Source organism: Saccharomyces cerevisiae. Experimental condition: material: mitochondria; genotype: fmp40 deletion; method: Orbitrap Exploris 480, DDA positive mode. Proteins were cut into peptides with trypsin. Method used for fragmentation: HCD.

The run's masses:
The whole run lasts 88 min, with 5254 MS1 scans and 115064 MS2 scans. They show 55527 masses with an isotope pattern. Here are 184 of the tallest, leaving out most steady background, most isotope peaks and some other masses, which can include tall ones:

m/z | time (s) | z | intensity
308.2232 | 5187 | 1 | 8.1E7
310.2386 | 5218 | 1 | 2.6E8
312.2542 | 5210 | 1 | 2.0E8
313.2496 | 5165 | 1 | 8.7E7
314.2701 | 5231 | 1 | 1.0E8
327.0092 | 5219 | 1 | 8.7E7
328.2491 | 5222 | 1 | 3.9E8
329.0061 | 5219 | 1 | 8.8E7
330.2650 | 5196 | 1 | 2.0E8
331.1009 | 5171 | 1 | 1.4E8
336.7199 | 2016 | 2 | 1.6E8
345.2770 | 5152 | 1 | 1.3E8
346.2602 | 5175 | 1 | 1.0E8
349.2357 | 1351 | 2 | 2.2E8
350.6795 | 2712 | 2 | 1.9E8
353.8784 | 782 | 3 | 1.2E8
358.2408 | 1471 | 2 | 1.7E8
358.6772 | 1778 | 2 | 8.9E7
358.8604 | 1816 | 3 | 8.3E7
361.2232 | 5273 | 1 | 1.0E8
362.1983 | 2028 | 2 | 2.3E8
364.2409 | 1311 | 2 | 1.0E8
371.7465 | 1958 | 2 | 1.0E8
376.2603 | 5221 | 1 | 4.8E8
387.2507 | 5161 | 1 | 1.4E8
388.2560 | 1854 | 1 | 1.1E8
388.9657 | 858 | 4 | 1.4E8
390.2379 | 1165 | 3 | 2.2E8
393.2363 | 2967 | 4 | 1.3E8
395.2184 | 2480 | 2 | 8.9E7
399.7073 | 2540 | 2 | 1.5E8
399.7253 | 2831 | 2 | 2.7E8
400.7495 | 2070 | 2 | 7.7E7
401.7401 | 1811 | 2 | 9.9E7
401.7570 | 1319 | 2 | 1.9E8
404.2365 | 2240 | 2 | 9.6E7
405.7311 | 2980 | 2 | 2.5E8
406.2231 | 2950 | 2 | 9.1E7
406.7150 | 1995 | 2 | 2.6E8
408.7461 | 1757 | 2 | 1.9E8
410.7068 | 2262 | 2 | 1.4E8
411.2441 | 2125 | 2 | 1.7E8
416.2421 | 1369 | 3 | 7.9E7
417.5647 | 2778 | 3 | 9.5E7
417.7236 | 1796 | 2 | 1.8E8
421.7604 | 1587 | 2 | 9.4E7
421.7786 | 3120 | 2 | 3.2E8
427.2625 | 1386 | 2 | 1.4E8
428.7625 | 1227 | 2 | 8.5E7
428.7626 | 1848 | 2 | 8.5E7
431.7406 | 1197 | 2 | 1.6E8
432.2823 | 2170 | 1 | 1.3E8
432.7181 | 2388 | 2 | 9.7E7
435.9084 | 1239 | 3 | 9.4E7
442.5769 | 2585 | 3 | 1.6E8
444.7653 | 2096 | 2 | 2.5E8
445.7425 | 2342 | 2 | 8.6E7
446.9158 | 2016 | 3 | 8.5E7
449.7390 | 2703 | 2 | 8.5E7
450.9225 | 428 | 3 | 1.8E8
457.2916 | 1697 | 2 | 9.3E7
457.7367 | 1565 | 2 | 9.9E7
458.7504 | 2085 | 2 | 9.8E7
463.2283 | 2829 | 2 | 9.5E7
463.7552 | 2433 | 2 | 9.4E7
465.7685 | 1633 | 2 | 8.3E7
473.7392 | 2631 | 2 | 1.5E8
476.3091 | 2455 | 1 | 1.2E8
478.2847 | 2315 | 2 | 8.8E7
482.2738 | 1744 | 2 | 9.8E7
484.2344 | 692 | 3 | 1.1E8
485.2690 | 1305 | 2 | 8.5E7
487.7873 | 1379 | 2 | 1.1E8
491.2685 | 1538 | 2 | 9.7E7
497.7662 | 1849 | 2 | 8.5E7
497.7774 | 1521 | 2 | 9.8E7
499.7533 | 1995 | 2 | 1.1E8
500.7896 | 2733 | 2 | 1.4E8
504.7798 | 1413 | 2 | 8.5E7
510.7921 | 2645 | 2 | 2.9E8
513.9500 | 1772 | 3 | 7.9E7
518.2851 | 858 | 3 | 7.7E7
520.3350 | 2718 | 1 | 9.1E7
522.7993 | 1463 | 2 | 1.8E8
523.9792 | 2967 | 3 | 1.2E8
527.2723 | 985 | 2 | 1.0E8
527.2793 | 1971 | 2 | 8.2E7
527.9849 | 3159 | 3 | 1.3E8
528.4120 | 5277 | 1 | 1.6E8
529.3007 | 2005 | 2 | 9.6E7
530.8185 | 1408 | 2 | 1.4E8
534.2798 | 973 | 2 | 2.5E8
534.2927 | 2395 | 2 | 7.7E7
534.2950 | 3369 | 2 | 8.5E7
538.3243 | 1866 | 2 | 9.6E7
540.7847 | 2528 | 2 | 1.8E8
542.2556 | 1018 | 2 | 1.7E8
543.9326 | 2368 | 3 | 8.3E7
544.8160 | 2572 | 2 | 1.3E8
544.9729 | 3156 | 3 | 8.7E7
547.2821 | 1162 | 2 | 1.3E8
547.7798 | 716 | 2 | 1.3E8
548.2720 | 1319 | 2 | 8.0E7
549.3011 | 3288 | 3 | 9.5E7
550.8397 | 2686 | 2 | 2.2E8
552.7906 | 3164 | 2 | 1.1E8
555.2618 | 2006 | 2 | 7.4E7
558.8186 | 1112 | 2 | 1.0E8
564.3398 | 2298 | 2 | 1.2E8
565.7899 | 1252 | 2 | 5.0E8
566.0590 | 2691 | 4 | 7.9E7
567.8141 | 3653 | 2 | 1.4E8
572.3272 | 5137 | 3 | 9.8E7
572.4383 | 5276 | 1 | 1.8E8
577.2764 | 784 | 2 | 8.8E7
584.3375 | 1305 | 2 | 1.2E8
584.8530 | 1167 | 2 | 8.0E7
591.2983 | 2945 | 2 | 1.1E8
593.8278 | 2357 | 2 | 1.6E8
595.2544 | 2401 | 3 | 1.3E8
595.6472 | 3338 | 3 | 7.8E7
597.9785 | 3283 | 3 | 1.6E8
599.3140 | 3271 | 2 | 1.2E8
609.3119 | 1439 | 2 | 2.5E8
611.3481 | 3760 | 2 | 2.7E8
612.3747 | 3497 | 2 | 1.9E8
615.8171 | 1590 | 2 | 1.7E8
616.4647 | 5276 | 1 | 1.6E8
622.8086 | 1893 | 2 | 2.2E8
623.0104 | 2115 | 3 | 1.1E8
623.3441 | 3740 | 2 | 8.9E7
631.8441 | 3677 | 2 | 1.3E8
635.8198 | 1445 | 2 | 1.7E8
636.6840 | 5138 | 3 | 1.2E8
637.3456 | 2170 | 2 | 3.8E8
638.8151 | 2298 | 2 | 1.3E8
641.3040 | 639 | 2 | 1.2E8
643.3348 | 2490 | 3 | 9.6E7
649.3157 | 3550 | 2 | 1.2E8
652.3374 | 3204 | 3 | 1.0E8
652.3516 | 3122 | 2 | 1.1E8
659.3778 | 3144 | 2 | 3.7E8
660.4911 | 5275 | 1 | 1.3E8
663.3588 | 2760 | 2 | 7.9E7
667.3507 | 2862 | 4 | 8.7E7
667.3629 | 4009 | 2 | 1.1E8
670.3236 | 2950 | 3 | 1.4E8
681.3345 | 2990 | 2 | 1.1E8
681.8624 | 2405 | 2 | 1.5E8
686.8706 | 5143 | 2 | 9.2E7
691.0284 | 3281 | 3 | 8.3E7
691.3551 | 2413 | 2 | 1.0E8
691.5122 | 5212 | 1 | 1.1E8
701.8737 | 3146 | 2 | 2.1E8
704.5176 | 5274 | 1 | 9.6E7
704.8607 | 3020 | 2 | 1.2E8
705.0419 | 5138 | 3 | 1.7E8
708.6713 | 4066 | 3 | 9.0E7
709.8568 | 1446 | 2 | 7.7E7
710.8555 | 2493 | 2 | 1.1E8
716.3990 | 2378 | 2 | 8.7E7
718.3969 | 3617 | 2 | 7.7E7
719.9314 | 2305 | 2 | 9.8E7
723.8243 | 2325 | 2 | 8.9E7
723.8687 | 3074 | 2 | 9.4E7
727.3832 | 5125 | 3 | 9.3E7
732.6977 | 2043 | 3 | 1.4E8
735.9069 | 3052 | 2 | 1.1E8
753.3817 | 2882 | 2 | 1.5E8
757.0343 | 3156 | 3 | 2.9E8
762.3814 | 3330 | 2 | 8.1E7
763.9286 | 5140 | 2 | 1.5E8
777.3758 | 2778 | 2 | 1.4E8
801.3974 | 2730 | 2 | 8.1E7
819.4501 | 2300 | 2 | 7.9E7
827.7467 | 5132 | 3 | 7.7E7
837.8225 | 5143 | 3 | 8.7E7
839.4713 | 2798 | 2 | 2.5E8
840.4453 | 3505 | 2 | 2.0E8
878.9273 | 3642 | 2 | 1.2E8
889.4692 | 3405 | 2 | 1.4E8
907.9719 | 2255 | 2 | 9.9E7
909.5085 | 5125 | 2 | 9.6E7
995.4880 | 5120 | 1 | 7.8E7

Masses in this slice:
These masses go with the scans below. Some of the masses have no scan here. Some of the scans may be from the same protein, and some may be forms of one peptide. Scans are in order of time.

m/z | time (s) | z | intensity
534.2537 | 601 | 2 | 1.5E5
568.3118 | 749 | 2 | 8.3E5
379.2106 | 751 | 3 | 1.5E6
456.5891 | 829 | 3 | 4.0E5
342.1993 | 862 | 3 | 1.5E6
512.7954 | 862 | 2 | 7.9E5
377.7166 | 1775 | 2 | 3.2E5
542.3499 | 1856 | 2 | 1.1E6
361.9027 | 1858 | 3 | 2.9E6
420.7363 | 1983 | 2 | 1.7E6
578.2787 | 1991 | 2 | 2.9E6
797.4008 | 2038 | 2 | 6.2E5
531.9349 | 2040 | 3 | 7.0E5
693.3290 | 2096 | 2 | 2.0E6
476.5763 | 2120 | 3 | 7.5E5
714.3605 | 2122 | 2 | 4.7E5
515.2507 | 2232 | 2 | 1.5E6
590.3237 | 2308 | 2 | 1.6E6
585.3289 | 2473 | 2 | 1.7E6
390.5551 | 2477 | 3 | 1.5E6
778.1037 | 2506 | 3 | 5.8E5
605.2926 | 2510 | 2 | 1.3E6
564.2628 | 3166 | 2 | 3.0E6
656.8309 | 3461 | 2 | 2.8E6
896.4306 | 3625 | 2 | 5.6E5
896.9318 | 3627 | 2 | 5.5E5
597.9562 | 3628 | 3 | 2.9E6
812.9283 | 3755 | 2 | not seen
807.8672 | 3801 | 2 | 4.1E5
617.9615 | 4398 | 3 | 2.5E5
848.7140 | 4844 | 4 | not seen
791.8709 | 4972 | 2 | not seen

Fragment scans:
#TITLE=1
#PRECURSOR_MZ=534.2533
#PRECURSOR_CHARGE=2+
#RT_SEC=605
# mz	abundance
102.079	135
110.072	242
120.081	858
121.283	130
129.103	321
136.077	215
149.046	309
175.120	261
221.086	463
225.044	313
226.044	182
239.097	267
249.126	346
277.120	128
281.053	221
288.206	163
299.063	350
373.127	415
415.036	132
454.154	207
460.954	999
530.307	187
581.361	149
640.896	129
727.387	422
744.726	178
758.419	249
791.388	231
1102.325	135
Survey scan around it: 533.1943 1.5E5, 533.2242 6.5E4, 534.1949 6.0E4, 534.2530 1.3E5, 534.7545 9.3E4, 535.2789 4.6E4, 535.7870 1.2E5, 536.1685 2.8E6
Peak annotations:
175.120  y1
288.206  y2
530.307  y4
791.388  y6
277.120  b2
727.387  y6-CH4SO
249.126  a2
120.081  immonium F
Matches:
  FENM[+15.9949]NQIR | near certain
Source protein: Glutamyl-tRNA(Gln) amidotransferase subunit F, mitochondrial (GTF1, P53260)

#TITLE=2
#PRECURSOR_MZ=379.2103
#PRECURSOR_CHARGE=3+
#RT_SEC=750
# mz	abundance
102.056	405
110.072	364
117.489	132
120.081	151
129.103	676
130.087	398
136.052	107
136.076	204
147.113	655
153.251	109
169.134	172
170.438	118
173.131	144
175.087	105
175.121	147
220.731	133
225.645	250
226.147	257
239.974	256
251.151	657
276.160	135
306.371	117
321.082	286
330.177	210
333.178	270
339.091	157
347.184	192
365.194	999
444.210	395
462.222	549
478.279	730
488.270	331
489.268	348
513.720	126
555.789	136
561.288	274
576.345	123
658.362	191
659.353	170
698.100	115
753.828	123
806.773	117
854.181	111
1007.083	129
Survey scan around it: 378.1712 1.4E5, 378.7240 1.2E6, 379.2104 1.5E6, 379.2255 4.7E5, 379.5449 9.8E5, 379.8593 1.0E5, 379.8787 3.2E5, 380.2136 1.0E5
Peak annotations:
147.113  y1
276.160  y2
333.178  y3
462.222  y4
561.288  y5
251.151  b2
365.194  b3
478.279  b4
129.103  y1-H2O
130.087  y1-NH3
444.210  y4-H2O
347.184  b3-H2O
102.056  immonium E
110.072  immonium H
Matches:
  LHNIPVEGEK | near certain
Source protein: Glutamyl-tRNA(Gln) amidotransferase subunit F, mitochondrial (GTF1, P53260)

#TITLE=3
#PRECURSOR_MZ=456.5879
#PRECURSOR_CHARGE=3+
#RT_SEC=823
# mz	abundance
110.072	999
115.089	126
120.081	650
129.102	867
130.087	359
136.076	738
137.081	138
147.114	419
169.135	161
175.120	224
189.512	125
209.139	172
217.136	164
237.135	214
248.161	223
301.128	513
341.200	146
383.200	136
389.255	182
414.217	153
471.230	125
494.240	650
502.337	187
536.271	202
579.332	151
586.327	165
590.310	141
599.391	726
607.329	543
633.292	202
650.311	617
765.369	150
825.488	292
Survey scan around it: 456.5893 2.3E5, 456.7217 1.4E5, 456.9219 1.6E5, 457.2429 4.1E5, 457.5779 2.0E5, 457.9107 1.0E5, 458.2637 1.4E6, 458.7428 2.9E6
Peak annotations:
175.120  y1
389.255  y3
502.337  y4
599.391  y5
825.488  y7
301.128  b2
110.072  immonium H
136.076  immonium Y
137.081  immonium Y isotope
Matches:
  YHNKPEPLTLR | very likely
Source protein: CCA tRNA nucleotidyltransferase, mitochondrial (CCA1, P21269)

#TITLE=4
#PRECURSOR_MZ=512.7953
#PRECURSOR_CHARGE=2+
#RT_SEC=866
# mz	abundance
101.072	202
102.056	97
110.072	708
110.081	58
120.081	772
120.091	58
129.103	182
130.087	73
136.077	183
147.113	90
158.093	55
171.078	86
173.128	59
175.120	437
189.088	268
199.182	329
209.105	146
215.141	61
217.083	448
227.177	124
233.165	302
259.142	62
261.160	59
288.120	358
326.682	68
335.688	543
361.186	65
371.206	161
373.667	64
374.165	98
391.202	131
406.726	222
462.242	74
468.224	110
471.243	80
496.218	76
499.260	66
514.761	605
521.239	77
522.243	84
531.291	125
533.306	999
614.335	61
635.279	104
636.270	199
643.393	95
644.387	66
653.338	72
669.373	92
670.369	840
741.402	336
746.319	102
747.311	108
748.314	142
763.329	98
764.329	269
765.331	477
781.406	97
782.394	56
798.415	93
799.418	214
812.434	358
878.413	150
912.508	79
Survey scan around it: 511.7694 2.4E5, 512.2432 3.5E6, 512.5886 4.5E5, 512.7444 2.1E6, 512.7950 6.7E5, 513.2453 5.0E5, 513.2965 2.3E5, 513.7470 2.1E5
Peak annotations:
147.113  y1
499.260  y4
669.373  y6
798.415  y7
227.177  b2
129.103  y1-H2O
130.087  y1-NH3
391.202  y7-NH3++
199.182  a2
101.072  immonium Q
102.056  immonium E
110.072  immonium H
Matches:
  LLEGISHQK | very likely
Source protein: Glutamyl-tRNA(Gln) amidotransferase subunit F, mitochondrial (GTF1, P53260)

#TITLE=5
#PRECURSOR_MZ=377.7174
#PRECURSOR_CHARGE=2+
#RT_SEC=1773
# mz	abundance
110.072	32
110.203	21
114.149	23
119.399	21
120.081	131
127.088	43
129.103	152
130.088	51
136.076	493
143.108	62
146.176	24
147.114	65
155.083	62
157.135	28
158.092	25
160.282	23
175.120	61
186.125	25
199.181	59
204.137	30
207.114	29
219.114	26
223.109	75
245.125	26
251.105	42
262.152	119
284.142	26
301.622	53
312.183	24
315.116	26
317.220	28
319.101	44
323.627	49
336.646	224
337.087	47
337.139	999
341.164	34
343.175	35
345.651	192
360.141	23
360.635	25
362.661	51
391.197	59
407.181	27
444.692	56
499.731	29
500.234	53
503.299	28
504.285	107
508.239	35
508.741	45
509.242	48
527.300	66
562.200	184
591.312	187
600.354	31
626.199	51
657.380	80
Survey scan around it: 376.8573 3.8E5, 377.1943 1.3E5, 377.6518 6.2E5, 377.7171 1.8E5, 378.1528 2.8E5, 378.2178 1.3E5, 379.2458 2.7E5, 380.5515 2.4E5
Peak annotations:
147.114  y1
204.137  y2
317.220  y3
503.299  y4
600.354  y5
657.380  y6
155.083  b2
129.103  y1-H2O
130.088  y1-NH3
186.125  y2-H2O
127.088  a2
Matches:
  PGPWLGK | very likely
Source protein: CCA tRNA nucleotidyltransferase, mitochondrial (CCA1, P21269)

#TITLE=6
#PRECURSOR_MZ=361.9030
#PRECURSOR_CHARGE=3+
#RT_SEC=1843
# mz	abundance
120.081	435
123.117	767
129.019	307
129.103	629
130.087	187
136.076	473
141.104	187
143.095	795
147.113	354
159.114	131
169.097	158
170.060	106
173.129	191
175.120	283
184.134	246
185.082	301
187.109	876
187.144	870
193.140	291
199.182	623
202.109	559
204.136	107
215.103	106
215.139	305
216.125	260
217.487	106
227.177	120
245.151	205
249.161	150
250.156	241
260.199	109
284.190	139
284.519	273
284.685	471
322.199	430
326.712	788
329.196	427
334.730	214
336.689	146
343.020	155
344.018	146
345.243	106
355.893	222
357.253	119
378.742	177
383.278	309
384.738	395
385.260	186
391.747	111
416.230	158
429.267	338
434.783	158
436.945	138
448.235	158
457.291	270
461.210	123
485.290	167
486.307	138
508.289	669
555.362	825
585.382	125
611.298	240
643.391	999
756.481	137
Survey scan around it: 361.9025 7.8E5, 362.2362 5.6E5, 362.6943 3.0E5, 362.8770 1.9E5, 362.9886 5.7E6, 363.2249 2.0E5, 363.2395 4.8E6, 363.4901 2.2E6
Peak annotations:
175.120  y1
329.196  y3
457.291  y4
643.391  y6
322.199  y6++
756.481  y7
378.742  y7++
429.267  y8++
227.177  b2
199.182  a2
Matches:
  LLTLSVKPGR | near certain
Source protein: DnaJ protein homolog XDJ1 (XDJ1, P39102)

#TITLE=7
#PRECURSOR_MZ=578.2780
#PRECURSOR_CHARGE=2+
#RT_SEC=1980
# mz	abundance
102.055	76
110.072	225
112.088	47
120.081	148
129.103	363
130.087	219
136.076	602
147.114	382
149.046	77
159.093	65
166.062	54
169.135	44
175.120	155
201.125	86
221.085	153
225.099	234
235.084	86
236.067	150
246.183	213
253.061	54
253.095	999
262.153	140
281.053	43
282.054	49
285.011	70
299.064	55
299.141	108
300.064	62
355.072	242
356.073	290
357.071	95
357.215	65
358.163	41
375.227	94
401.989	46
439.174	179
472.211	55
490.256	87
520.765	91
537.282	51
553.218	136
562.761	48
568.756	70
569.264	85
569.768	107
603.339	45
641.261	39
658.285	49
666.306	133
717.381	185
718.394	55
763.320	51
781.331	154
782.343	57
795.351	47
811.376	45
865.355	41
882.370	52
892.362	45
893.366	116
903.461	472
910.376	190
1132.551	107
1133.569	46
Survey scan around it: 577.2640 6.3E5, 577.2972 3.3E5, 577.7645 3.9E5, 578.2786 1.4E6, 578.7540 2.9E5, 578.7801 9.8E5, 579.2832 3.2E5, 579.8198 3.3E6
Peak annotations:
147.114  y1
246.183  y2
375.227  y3
490.256  y4
603.339  y5
717.381  y6
903.461  y7
520.765  y8++
253.095  b2
439.174  b3
553.218  b4
666.306  b5
781.331  b6
910.376  b7
129.103  y1-H2O
130.087  y1-NH3
357.215  y3-H2O
235.084  b2-H2O
763.320  b6-H2O
892.362  b7-H2O
225.099  a2
569.768  precursor-NH3++
358.163  int LDE
102.055  immonium E
110.072  immonium H
159.093  immonium W
Matches:
  DHWNLDEVK | near certain
Source protein: Obg-like ATPase homolog (YLF2, P38746)

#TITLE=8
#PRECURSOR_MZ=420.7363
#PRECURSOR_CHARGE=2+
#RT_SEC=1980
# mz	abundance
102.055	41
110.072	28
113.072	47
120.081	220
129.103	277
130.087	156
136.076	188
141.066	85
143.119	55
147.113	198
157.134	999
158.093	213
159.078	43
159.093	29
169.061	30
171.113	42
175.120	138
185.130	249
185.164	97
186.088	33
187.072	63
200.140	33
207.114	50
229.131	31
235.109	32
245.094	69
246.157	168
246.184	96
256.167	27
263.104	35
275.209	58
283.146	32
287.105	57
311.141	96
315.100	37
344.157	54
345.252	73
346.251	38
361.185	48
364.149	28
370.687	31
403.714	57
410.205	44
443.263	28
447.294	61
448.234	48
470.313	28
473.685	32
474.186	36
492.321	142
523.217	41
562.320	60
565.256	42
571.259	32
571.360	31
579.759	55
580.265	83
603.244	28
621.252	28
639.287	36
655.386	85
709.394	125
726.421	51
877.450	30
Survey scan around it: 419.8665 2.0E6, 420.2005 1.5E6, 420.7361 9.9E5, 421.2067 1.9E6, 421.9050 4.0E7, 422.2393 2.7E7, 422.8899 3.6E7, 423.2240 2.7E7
Peak annotations:
147.113  y1
246.184  y2
345.252  y3
492.321  y4
655.386  y5
726.421  y6
186.088  b2
129.103  y1-H2O
130.087  y1-NH3
709.394  y6-NH3
169.061  b2-NH3
158.093  a2
120.081  immonium F
136.076  immonium Y
Matches:
  NAYFVVK | near certain
Source protein: Glutamyl-tRNA(Gln) amidotransferase subunit F, mitochondrial (GTF1, P53260)

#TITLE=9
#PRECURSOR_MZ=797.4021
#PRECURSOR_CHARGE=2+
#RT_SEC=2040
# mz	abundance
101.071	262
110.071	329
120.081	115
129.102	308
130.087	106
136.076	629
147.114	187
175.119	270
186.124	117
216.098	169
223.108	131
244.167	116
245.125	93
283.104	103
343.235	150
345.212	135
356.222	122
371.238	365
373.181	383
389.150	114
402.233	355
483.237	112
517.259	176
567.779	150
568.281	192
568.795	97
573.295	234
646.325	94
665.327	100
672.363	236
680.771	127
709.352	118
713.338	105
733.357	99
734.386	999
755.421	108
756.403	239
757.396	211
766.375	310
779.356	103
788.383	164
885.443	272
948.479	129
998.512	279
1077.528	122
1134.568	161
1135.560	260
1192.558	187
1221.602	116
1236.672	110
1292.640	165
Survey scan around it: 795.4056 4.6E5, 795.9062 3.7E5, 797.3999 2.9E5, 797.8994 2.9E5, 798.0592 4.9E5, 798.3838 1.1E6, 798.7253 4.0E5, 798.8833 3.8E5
Peak annotations:
175.119  y1
371.238  y3
756.403  y7
885.443  y8
998.512  y9
709.352  b6
788.383  precursor-H2O++
110.071  immonium H
Matches:
  EDITHIEGNVDPVR | very likely
Source protein: Obg-like ATPase homolog (YLF2, P38746)

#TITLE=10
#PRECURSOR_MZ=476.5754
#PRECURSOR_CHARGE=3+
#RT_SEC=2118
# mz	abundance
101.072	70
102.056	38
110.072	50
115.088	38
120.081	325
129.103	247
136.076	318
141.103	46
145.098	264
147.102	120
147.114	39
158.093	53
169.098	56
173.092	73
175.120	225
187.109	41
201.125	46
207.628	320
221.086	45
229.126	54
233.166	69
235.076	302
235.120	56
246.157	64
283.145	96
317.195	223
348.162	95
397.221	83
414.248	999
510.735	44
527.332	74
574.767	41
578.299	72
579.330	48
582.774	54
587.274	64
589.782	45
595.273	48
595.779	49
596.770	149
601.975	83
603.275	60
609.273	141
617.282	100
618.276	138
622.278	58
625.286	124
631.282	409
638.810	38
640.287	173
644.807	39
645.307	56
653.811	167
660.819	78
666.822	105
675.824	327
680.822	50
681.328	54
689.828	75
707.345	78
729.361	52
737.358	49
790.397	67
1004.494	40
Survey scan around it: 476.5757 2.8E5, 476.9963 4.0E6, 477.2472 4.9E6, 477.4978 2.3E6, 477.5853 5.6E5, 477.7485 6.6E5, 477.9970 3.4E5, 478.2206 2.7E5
Peak annotations:
147.114  y1
790.397  y7
1004.494  y9
129.103  y1-H2O
283.145  a2
120.081  immonium F
136.076  immonium Y
Matches:
  YFLDVDDSKTPK | very likely
Source protein: Altered inheritance of mitochondria protein 18, mitochondrial (AIM18, P38884)

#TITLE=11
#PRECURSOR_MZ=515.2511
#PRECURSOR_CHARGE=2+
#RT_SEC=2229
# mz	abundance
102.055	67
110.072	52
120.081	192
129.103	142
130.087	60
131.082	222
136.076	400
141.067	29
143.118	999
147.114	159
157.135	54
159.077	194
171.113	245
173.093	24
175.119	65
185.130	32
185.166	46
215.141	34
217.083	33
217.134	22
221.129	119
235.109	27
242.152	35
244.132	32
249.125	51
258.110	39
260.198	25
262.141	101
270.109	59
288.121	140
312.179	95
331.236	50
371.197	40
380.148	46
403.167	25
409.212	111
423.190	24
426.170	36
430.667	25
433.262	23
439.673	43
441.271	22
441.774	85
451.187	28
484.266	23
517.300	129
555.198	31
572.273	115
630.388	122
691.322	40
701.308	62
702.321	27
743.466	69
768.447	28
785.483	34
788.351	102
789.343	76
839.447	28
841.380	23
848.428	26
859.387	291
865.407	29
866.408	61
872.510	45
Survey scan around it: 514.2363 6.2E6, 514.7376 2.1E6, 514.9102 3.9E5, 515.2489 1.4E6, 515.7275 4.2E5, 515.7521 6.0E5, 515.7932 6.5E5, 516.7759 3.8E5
Peak annotations:
147.114  y1
262.141  y2
409.212  y3
572.273  y4
788.351  y6
859.387  y7
171.113  b2
242.152  b3
129.103  y1-H2O
130.087  y1-NH3
244.132  y2-H2O
841.380  y7-H2O
143.118  a2
157.135  int IA-CO
185.130  int IA
217.083  int SE
380.148  int SEY
426.170  int YFD
451.187  int ASEY
102.055  immonium E
120.081  immonium F
136.076  immonium Y
Matches:
  GIASEYFDK | near certain
Source protein: Obg-like ATPase homolog (YLF2, P38746)
Probable co-eluting peptide: SAELIGEAIK [z=2] - b2 159.077, y2 260.198, b3 288.121, y3 331.236, y5 517.300, y6 630.388, y7 743.466, y8 872.510

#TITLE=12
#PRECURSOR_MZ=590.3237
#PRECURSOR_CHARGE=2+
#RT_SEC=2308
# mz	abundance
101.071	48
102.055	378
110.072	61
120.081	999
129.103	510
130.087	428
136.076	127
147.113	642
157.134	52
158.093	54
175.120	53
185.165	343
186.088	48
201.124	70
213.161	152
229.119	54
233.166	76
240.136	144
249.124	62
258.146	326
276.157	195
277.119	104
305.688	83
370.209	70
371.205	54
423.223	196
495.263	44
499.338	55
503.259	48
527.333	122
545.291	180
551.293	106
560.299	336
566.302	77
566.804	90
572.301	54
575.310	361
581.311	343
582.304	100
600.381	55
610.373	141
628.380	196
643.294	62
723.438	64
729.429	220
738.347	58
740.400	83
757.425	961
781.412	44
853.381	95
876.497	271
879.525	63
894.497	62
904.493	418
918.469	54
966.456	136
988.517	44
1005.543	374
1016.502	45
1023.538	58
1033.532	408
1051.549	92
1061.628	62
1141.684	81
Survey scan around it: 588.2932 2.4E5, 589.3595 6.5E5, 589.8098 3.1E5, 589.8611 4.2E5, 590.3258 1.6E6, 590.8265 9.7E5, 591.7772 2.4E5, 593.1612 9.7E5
Peak annotations:
147.113  y1
276.157  y2
423.223  y3
1023.538  y9
527.333  b5
628.380  b6
757.425  b7
904.493  b8
1033.532  b9
129.103  y1-H2O
130.087  y1-NH3
258.146  y2-H2O
610.373  b6-H2O
305.688  b6-H2O++
740.400  b7-NH3
370.209  b7-H2O++
1016.502  b9-NH3
499.338  a5
729.429  a7
876.497  a8
1005.543  a9
201.124  int IS
249.124  int EF-CO
277.119  int EF
102.055  immonium E
120.081  immonium F
Matches:
  RGISLTEFEK | near certain
Source protein: Uncharacterized protein YDL157C, mitochondrial (YDL157C, Q12082)

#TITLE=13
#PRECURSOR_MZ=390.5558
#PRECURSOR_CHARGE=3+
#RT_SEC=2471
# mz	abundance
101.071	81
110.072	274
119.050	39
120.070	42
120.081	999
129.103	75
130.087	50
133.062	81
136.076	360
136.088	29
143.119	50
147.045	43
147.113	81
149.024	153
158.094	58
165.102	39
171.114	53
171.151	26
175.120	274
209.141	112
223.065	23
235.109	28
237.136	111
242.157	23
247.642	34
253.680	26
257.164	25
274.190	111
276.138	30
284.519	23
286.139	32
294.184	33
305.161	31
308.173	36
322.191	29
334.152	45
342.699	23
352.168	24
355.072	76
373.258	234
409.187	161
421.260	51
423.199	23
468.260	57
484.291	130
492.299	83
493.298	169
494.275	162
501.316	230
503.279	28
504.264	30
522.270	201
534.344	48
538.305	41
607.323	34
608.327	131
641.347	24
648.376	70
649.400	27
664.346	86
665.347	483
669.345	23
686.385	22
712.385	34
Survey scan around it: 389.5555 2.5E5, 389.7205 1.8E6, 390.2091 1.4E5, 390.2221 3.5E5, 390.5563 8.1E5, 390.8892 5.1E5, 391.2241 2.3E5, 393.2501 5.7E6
Peak annotations:
175.120  y1
274.190  y2
373.258  y3
501.316  y4
237.136  b2
352.168  b3
409.187  b4
522.270  b5
669.345  b6
158.094  y1-NH3
257.164  y2-NH3
484.291  y4-NH3
334.152  b3-H2O
504.264  b5-H2O
209.141  a2
494.275  a5
641.347  a6
143.119  int GI-CO
171.114  int GI
276.138  int FQ
286.139  int DGI
101.071  immonium Q
110.072  immonium H
120.081  immonium F
Matches:
  HVDGIFQVVR | near certain
Source protein: a variant or close relative of Obg-like ATPase homolog (YLF2, P38746)

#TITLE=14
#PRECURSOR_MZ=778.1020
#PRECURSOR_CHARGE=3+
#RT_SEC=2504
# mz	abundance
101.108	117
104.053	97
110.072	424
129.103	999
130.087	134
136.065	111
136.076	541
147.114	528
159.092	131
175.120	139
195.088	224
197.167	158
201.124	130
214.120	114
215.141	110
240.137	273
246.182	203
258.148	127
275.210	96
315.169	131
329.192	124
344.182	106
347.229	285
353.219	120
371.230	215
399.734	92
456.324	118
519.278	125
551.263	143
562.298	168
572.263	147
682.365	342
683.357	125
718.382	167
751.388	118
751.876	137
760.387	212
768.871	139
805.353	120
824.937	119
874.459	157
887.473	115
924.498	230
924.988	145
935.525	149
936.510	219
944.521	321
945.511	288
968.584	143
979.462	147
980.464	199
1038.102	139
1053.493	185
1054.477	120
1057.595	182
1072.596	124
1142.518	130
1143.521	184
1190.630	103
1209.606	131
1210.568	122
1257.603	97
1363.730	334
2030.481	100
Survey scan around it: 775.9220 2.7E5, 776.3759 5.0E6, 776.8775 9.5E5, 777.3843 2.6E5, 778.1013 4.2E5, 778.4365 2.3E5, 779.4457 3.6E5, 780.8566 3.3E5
Peak annotations:
147.114  y1
246.182  y2
347.229  y3
935.525  y8
1072.596  y9
1363.730  y12
682.365  y12++
924.498  y17++
258.148  b2
371.230  b3
399.734  b7++
968.584  b9
936.510  b17++
129.103  y1-H2O
130.087  y1-NH3
329.192  y6-NH3++
240.137  b2-H2O
353.219  b3-H2O
101.108  a1
315.169  int TVN
110.072  immonium H
Matches:
  KEIITVNVAPGHHFNDVITVK isolated at M+1 | near certain
Source protein: DnaJ protein homolog XDJ1 (XDJ1, P39102)

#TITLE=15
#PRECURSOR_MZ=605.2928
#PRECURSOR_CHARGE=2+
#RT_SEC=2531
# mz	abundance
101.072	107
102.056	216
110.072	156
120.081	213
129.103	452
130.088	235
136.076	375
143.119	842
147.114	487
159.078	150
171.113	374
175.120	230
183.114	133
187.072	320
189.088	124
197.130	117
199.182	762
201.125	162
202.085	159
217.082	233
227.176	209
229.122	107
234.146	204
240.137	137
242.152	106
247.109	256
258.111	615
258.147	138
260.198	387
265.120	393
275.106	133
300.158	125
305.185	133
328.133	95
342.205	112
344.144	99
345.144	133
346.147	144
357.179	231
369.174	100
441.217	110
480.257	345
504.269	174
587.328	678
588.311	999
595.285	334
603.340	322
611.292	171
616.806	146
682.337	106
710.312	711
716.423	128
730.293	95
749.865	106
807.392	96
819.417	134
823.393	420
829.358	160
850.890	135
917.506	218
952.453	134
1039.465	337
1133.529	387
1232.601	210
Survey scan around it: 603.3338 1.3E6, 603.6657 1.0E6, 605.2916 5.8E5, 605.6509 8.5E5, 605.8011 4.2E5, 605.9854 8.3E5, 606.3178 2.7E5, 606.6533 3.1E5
Peak annotations:
175.120  y1
480.257  y4
595.285  y5
710.312  y6
823.393  y7
952.453  y8
1039.465  y9
171.113  b2
258.147  b3
240.137  b3-H2O
369.174  b4-H2O
143.119  a2
344.144  int LN[+0.9840]D
102.056  immonium E
120.081  immonium F
Matches:
  GLSELN[+0.9840]DAFSR | near certain
Source protein: Altered inheritance of mitochondria protein 18, mitochondrial (AIM18, P38884)

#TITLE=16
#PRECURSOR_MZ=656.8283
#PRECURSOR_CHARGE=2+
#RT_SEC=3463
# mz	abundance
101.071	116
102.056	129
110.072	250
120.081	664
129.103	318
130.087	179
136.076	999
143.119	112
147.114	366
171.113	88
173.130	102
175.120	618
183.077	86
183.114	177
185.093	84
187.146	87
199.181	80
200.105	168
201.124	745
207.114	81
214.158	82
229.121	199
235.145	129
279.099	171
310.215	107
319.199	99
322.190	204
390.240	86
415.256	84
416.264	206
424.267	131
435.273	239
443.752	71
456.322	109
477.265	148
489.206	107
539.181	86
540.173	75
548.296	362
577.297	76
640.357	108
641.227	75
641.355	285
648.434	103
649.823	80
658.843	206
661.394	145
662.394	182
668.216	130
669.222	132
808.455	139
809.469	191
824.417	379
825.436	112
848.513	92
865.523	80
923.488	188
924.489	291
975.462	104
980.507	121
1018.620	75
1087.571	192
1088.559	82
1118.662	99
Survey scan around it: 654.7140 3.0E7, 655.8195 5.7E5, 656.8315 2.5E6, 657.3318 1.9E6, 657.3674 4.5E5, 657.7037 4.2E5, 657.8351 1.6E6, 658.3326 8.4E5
Peak annotations: no ion series assigned
Matches: no confident match

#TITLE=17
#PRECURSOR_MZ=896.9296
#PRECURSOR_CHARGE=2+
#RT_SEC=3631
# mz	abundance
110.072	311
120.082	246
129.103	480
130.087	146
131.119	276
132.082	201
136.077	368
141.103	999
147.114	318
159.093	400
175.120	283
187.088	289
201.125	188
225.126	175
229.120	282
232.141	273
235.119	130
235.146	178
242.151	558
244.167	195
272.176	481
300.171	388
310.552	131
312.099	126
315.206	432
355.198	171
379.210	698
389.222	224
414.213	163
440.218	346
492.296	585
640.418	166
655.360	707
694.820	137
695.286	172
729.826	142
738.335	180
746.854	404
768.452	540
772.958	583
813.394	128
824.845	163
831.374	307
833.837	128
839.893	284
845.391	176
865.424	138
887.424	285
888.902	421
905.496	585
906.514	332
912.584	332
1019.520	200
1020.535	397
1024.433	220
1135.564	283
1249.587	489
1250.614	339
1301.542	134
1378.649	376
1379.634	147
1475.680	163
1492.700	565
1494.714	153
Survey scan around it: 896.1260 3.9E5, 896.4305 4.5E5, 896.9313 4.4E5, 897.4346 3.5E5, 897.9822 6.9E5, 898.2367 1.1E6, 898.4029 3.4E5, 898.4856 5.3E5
Peak annotations:
175.120  y1
232.141  y2
379.210  y3
492.296  y4
655.360  y5
768.452  y6
905.496  y7
1020.535  y8
1135.564  y9
1249.587  y10
1378.649  y11
1492.700  y12
746.854  y12++
839.893  y13++
300.171  b2
414.213  b3
1024.433  b8
1475.680  y12-NH3
738.335  y12-NH3++
831.374  y13-NH3++
272.176  a2
887.424  precursor-H2O++
110.072  immonium H
120.082  immonium F
136.077  immonium Y
159.093  immonium W
Matches:
  LWNENDDHLYIFGR isolated at M+1 | near certain
Source protein: Mitochondrial import inner membrane translocase subunit TIM18 (TIM18, Q08749)

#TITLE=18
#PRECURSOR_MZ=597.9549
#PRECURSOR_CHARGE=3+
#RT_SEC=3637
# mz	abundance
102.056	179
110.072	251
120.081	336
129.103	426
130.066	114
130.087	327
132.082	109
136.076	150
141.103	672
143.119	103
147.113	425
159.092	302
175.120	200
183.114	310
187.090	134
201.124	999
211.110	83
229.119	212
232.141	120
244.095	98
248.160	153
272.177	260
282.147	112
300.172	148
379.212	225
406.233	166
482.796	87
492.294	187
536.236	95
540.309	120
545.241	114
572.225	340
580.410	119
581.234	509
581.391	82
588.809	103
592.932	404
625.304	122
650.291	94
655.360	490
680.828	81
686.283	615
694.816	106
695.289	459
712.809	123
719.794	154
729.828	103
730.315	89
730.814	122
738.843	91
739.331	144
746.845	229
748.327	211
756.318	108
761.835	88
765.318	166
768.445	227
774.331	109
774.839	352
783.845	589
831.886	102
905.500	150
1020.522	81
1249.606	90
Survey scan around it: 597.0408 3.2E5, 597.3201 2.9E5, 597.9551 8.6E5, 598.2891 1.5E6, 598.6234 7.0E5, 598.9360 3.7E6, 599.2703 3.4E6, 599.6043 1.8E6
Peak annotations:
175.120  y1
232.141  y2
379.212  y3
492.294  y4
655.360  y5
768.445  y6
905.500  y7
1020.522  y8
1249.606  y10
625.304  y10++
746.845  y12++
300.172  b2
680.828  y11-H2O++
272.177  a2
102.056  immonium E
110.072  immonium H
120.081  immonium F
136.076  immonium Y
159.092  immonium W
Matches:
  LWNENDDHLYIFGR | near certain
Source protein: Mitochondrial import inner membrane translocase subunit TIM18 (TIM18, Q08749)

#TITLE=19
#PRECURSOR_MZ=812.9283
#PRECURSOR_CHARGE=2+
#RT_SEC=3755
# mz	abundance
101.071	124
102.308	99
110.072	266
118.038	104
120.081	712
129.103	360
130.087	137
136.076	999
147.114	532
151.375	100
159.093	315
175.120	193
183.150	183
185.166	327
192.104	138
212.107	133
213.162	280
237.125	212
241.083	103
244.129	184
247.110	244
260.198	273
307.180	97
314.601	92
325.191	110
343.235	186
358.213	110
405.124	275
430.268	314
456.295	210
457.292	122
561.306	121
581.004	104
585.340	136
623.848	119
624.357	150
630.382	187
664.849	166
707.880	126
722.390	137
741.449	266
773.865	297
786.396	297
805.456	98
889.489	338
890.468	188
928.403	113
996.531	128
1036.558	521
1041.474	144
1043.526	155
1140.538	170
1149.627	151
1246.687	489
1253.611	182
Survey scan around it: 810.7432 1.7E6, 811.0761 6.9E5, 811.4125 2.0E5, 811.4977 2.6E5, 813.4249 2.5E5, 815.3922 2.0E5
Peak annotations:
147.114  y1
343.235  y3
430.268  y4
630.382  y6
889.489  y8
1036.558  y9
1149.627  y10
1246.687  y11
623.848  y11++
129.103  y1-H2O
130.087  y1-NH3
722.390  y13-H2O++
247.110  b2-H2O
237.125  a2
325.191  int NPL
358.213  int PLF
101.071  immonium Q
120.081  immonium F
136.076  immonium Y
Matches:
  YTNPLFMQSISPVK | near certain
Source protein: SRP-independent targeting protein 3 (PHO88, P38264)

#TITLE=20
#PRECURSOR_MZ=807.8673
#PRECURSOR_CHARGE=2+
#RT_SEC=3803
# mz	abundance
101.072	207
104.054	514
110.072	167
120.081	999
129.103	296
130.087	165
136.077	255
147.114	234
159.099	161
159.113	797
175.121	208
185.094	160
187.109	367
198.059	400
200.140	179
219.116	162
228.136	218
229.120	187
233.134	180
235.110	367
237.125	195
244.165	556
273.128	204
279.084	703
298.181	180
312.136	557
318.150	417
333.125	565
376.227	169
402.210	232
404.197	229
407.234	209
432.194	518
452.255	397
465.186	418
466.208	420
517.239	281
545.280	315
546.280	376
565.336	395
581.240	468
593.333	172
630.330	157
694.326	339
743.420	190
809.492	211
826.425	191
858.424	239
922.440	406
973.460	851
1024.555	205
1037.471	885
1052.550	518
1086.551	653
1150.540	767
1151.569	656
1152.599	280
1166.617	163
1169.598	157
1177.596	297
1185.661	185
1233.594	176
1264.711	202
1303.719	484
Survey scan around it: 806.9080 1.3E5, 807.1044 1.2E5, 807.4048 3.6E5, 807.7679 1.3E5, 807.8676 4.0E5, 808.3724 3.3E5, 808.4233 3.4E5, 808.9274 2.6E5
Peak annotations:
175.121  y1
466.208  y4
581.240  y5
694.326  y6
922.440  y8
1037.471  y9
1150.540  y10
187.109  b2
318.150  b3
465.186  b4
402.210  y4-CH4SO
517.239  y5-CH4SO
630.330  y6-CH4SO
973.460  y9-CH4SO
1086.551  y10-CH4SO
1233.594  y11-CH4SO
159.113  a2
104.054  immonium M
Matches:
  SVMM[+15.9949]IDDLLDSGM[+15.9949]R | near certain
Source protein: Altered inheritance of mitochondria protein 18, mitochondrial (AIM18, P38884)

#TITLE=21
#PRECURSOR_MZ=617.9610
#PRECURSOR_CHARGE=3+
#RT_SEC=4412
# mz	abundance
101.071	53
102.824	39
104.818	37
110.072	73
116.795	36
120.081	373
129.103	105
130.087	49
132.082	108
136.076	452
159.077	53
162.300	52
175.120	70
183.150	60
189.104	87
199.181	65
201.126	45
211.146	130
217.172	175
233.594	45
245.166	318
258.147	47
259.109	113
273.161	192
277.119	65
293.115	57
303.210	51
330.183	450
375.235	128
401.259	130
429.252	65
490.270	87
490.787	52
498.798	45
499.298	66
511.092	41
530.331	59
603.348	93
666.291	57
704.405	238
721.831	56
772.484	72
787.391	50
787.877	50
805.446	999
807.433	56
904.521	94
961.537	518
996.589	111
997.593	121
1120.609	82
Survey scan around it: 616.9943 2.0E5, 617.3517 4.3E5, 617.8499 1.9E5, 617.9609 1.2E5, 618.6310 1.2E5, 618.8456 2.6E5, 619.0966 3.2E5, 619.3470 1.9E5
Peak annotations: no ion series assigned
Matches: no confident match

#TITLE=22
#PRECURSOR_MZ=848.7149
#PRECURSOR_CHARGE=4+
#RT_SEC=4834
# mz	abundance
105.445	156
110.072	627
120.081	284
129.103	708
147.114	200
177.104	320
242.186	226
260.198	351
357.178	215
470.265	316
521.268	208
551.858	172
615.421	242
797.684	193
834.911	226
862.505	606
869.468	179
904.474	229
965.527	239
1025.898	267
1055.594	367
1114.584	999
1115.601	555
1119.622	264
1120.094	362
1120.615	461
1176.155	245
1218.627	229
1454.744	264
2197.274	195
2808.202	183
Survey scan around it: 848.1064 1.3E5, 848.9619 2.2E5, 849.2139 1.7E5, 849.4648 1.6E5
Peak annotations:
147.114  y1
260.198  y2
862.505  y15++
1119.622  y20++
1176.155  y21++
797.684  y28++++
904.474  b8
521.268  b9++
1454.744  b13
834.911  b15++
129.103  y1-H2O
242.186  y2-H2O
177.104  a2
110.072  immonium H
120.081  immonium F
Matches:
  GFLKEDITHIEGNVDPVRDLSVVQDELILK | toss-up
Source protein: Obg-like ATPase homolog (YLF2, P38746), if the peptide is right

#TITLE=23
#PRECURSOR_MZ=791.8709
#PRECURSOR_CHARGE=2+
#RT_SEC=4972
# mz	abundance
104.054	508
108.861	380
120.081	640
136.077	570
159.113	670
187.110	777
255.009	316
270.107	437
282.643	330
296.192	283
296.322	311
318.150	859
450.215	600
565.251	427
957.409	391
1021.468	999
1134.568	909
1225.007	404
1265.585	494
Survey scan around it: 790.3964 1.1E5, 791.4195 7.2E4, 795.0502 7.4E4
Peak annotations:
450.215  y4
565.251  y5
1021.468  y9
1134.568  y10
1265.585  y11
187.110  b2
318.150  b3
159.113  a2
104.054  immonium M
Matches:
  SVMMIDDLLDSGMR | very likely
Source protein: Altered inheritance of mitochondria protein 18, mitochondrial (AIM18, P38884)

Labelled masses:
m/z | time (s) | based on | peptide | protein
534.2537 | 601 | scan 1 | FENM[+15.9949]NQIR | GTF1
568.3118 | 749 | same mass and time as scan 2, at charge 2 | LHNIPVEGEK | GTF1
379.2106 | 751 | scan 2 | LHNIPVEGEK | GTF1
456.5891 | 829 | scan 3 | YHNKPEPLTLR | CCA1
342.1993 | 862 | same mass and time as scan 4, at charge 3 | LLEGISHQK | GTF1
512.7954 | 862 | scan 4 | LLEGISHQK | GTF1
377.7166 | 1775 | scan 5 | PGPWLGK | CCA1
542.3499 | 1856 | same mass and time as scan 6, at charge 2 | LLTLSVKPGR | XDJ1
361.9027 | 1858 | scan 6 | LLTLSVKPGR | XDJ1
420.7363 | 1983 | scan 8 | NAYFVVK | GTF1
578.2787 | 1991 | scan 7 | DHWNLDEVK | YLF2
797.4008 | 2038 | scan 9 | EDITHIEGNVDPVR | YLF2
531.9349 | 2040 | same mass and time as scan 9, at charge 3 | EDITHIEGNVDPVR | YLF2
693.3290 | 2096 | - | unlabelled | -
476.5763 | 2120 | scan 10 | YFLDVDDSKTPK | AIM18
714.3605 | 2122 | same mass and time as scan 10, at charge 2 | YFLDVDDSKTPK | AIM18
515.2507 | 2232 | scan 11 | GIASEYFDK | YLF2
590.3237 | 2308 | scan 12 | RGISLTEFEK | YDL157C
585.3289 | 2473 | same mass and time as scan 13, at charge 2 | HVDGIFQVVR | a variant or close relative of YLF2
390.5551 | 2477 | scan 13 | HVDGIFQVVR | a variant or close relative of YLF2
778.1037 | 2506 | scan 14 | KEIITVNVAPGHHFNDVITVK isolated at M+1 | XDJ1
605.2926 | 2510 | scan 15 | GLSELN[+0.9840]DAFSR | AIM18
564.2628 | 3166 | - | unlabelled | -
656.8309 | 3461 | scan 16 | unlabelled | -
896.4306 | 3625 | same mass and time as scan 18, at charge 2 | LWNENDDHLYIFGR | TIM18
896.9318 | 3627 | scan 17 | LWNENDDHLYIFGR isolated at M+1 | TIM18
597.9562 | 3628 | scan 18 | LWNENDDHLYIFGR | TIM18
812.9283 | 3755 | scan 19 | YTNPLFMQSISPVK | PHO88
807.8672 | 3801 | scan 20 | SVMM[+15.9949]IDDLLDSGM[+15.9949]R | AIM18
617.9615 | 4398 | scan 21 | unlabelled | -
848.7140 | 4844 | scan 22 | GFLKEDITHIEGNVDPVRDLSVVQDELILK (uncertain) | YLF2, if the peptide is right
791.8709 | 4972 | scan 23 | SVMMIDDLLDSGMR | AIM18

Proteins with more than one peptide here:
- Scans 1, 2, 4 and 8: 4 peptides of Glutamyl-tRNA(Gln) amidotransferase subunit F, mitochondrial (GTF1, P53260). These scans cover residues 36-43, 107-116, 138-146 and 169-175 of its 183 residues.
- Scans 3 and 5: 2 peptides of CCA tRNA nucleotidyltransferase, mitochondrial (CCA1, P21269). These scans cover residues 54-64 and 508-514 of its 546 residues.
- Scans 6 and 14: 2 peptides of DnaJ protein homolog XDJ1 (XDJ1, P39102). These scans cover residues 240-260 and 331-340 of its 459 residues.
- Scans 7, 9, 11 and 13: 4 peptides of Obg-like ATPase homolog (YLF2, P38746) or of its close relatives. Scan 22 may belong here too.
- Scans 10, 15, 20 and 23: 3 peptides of Altered inheritance of mitochondria protein 18, mitochondrial (AIM18, P38884). These scans cover residues 159-170, 184-197 and 237-247 of its 321 residues.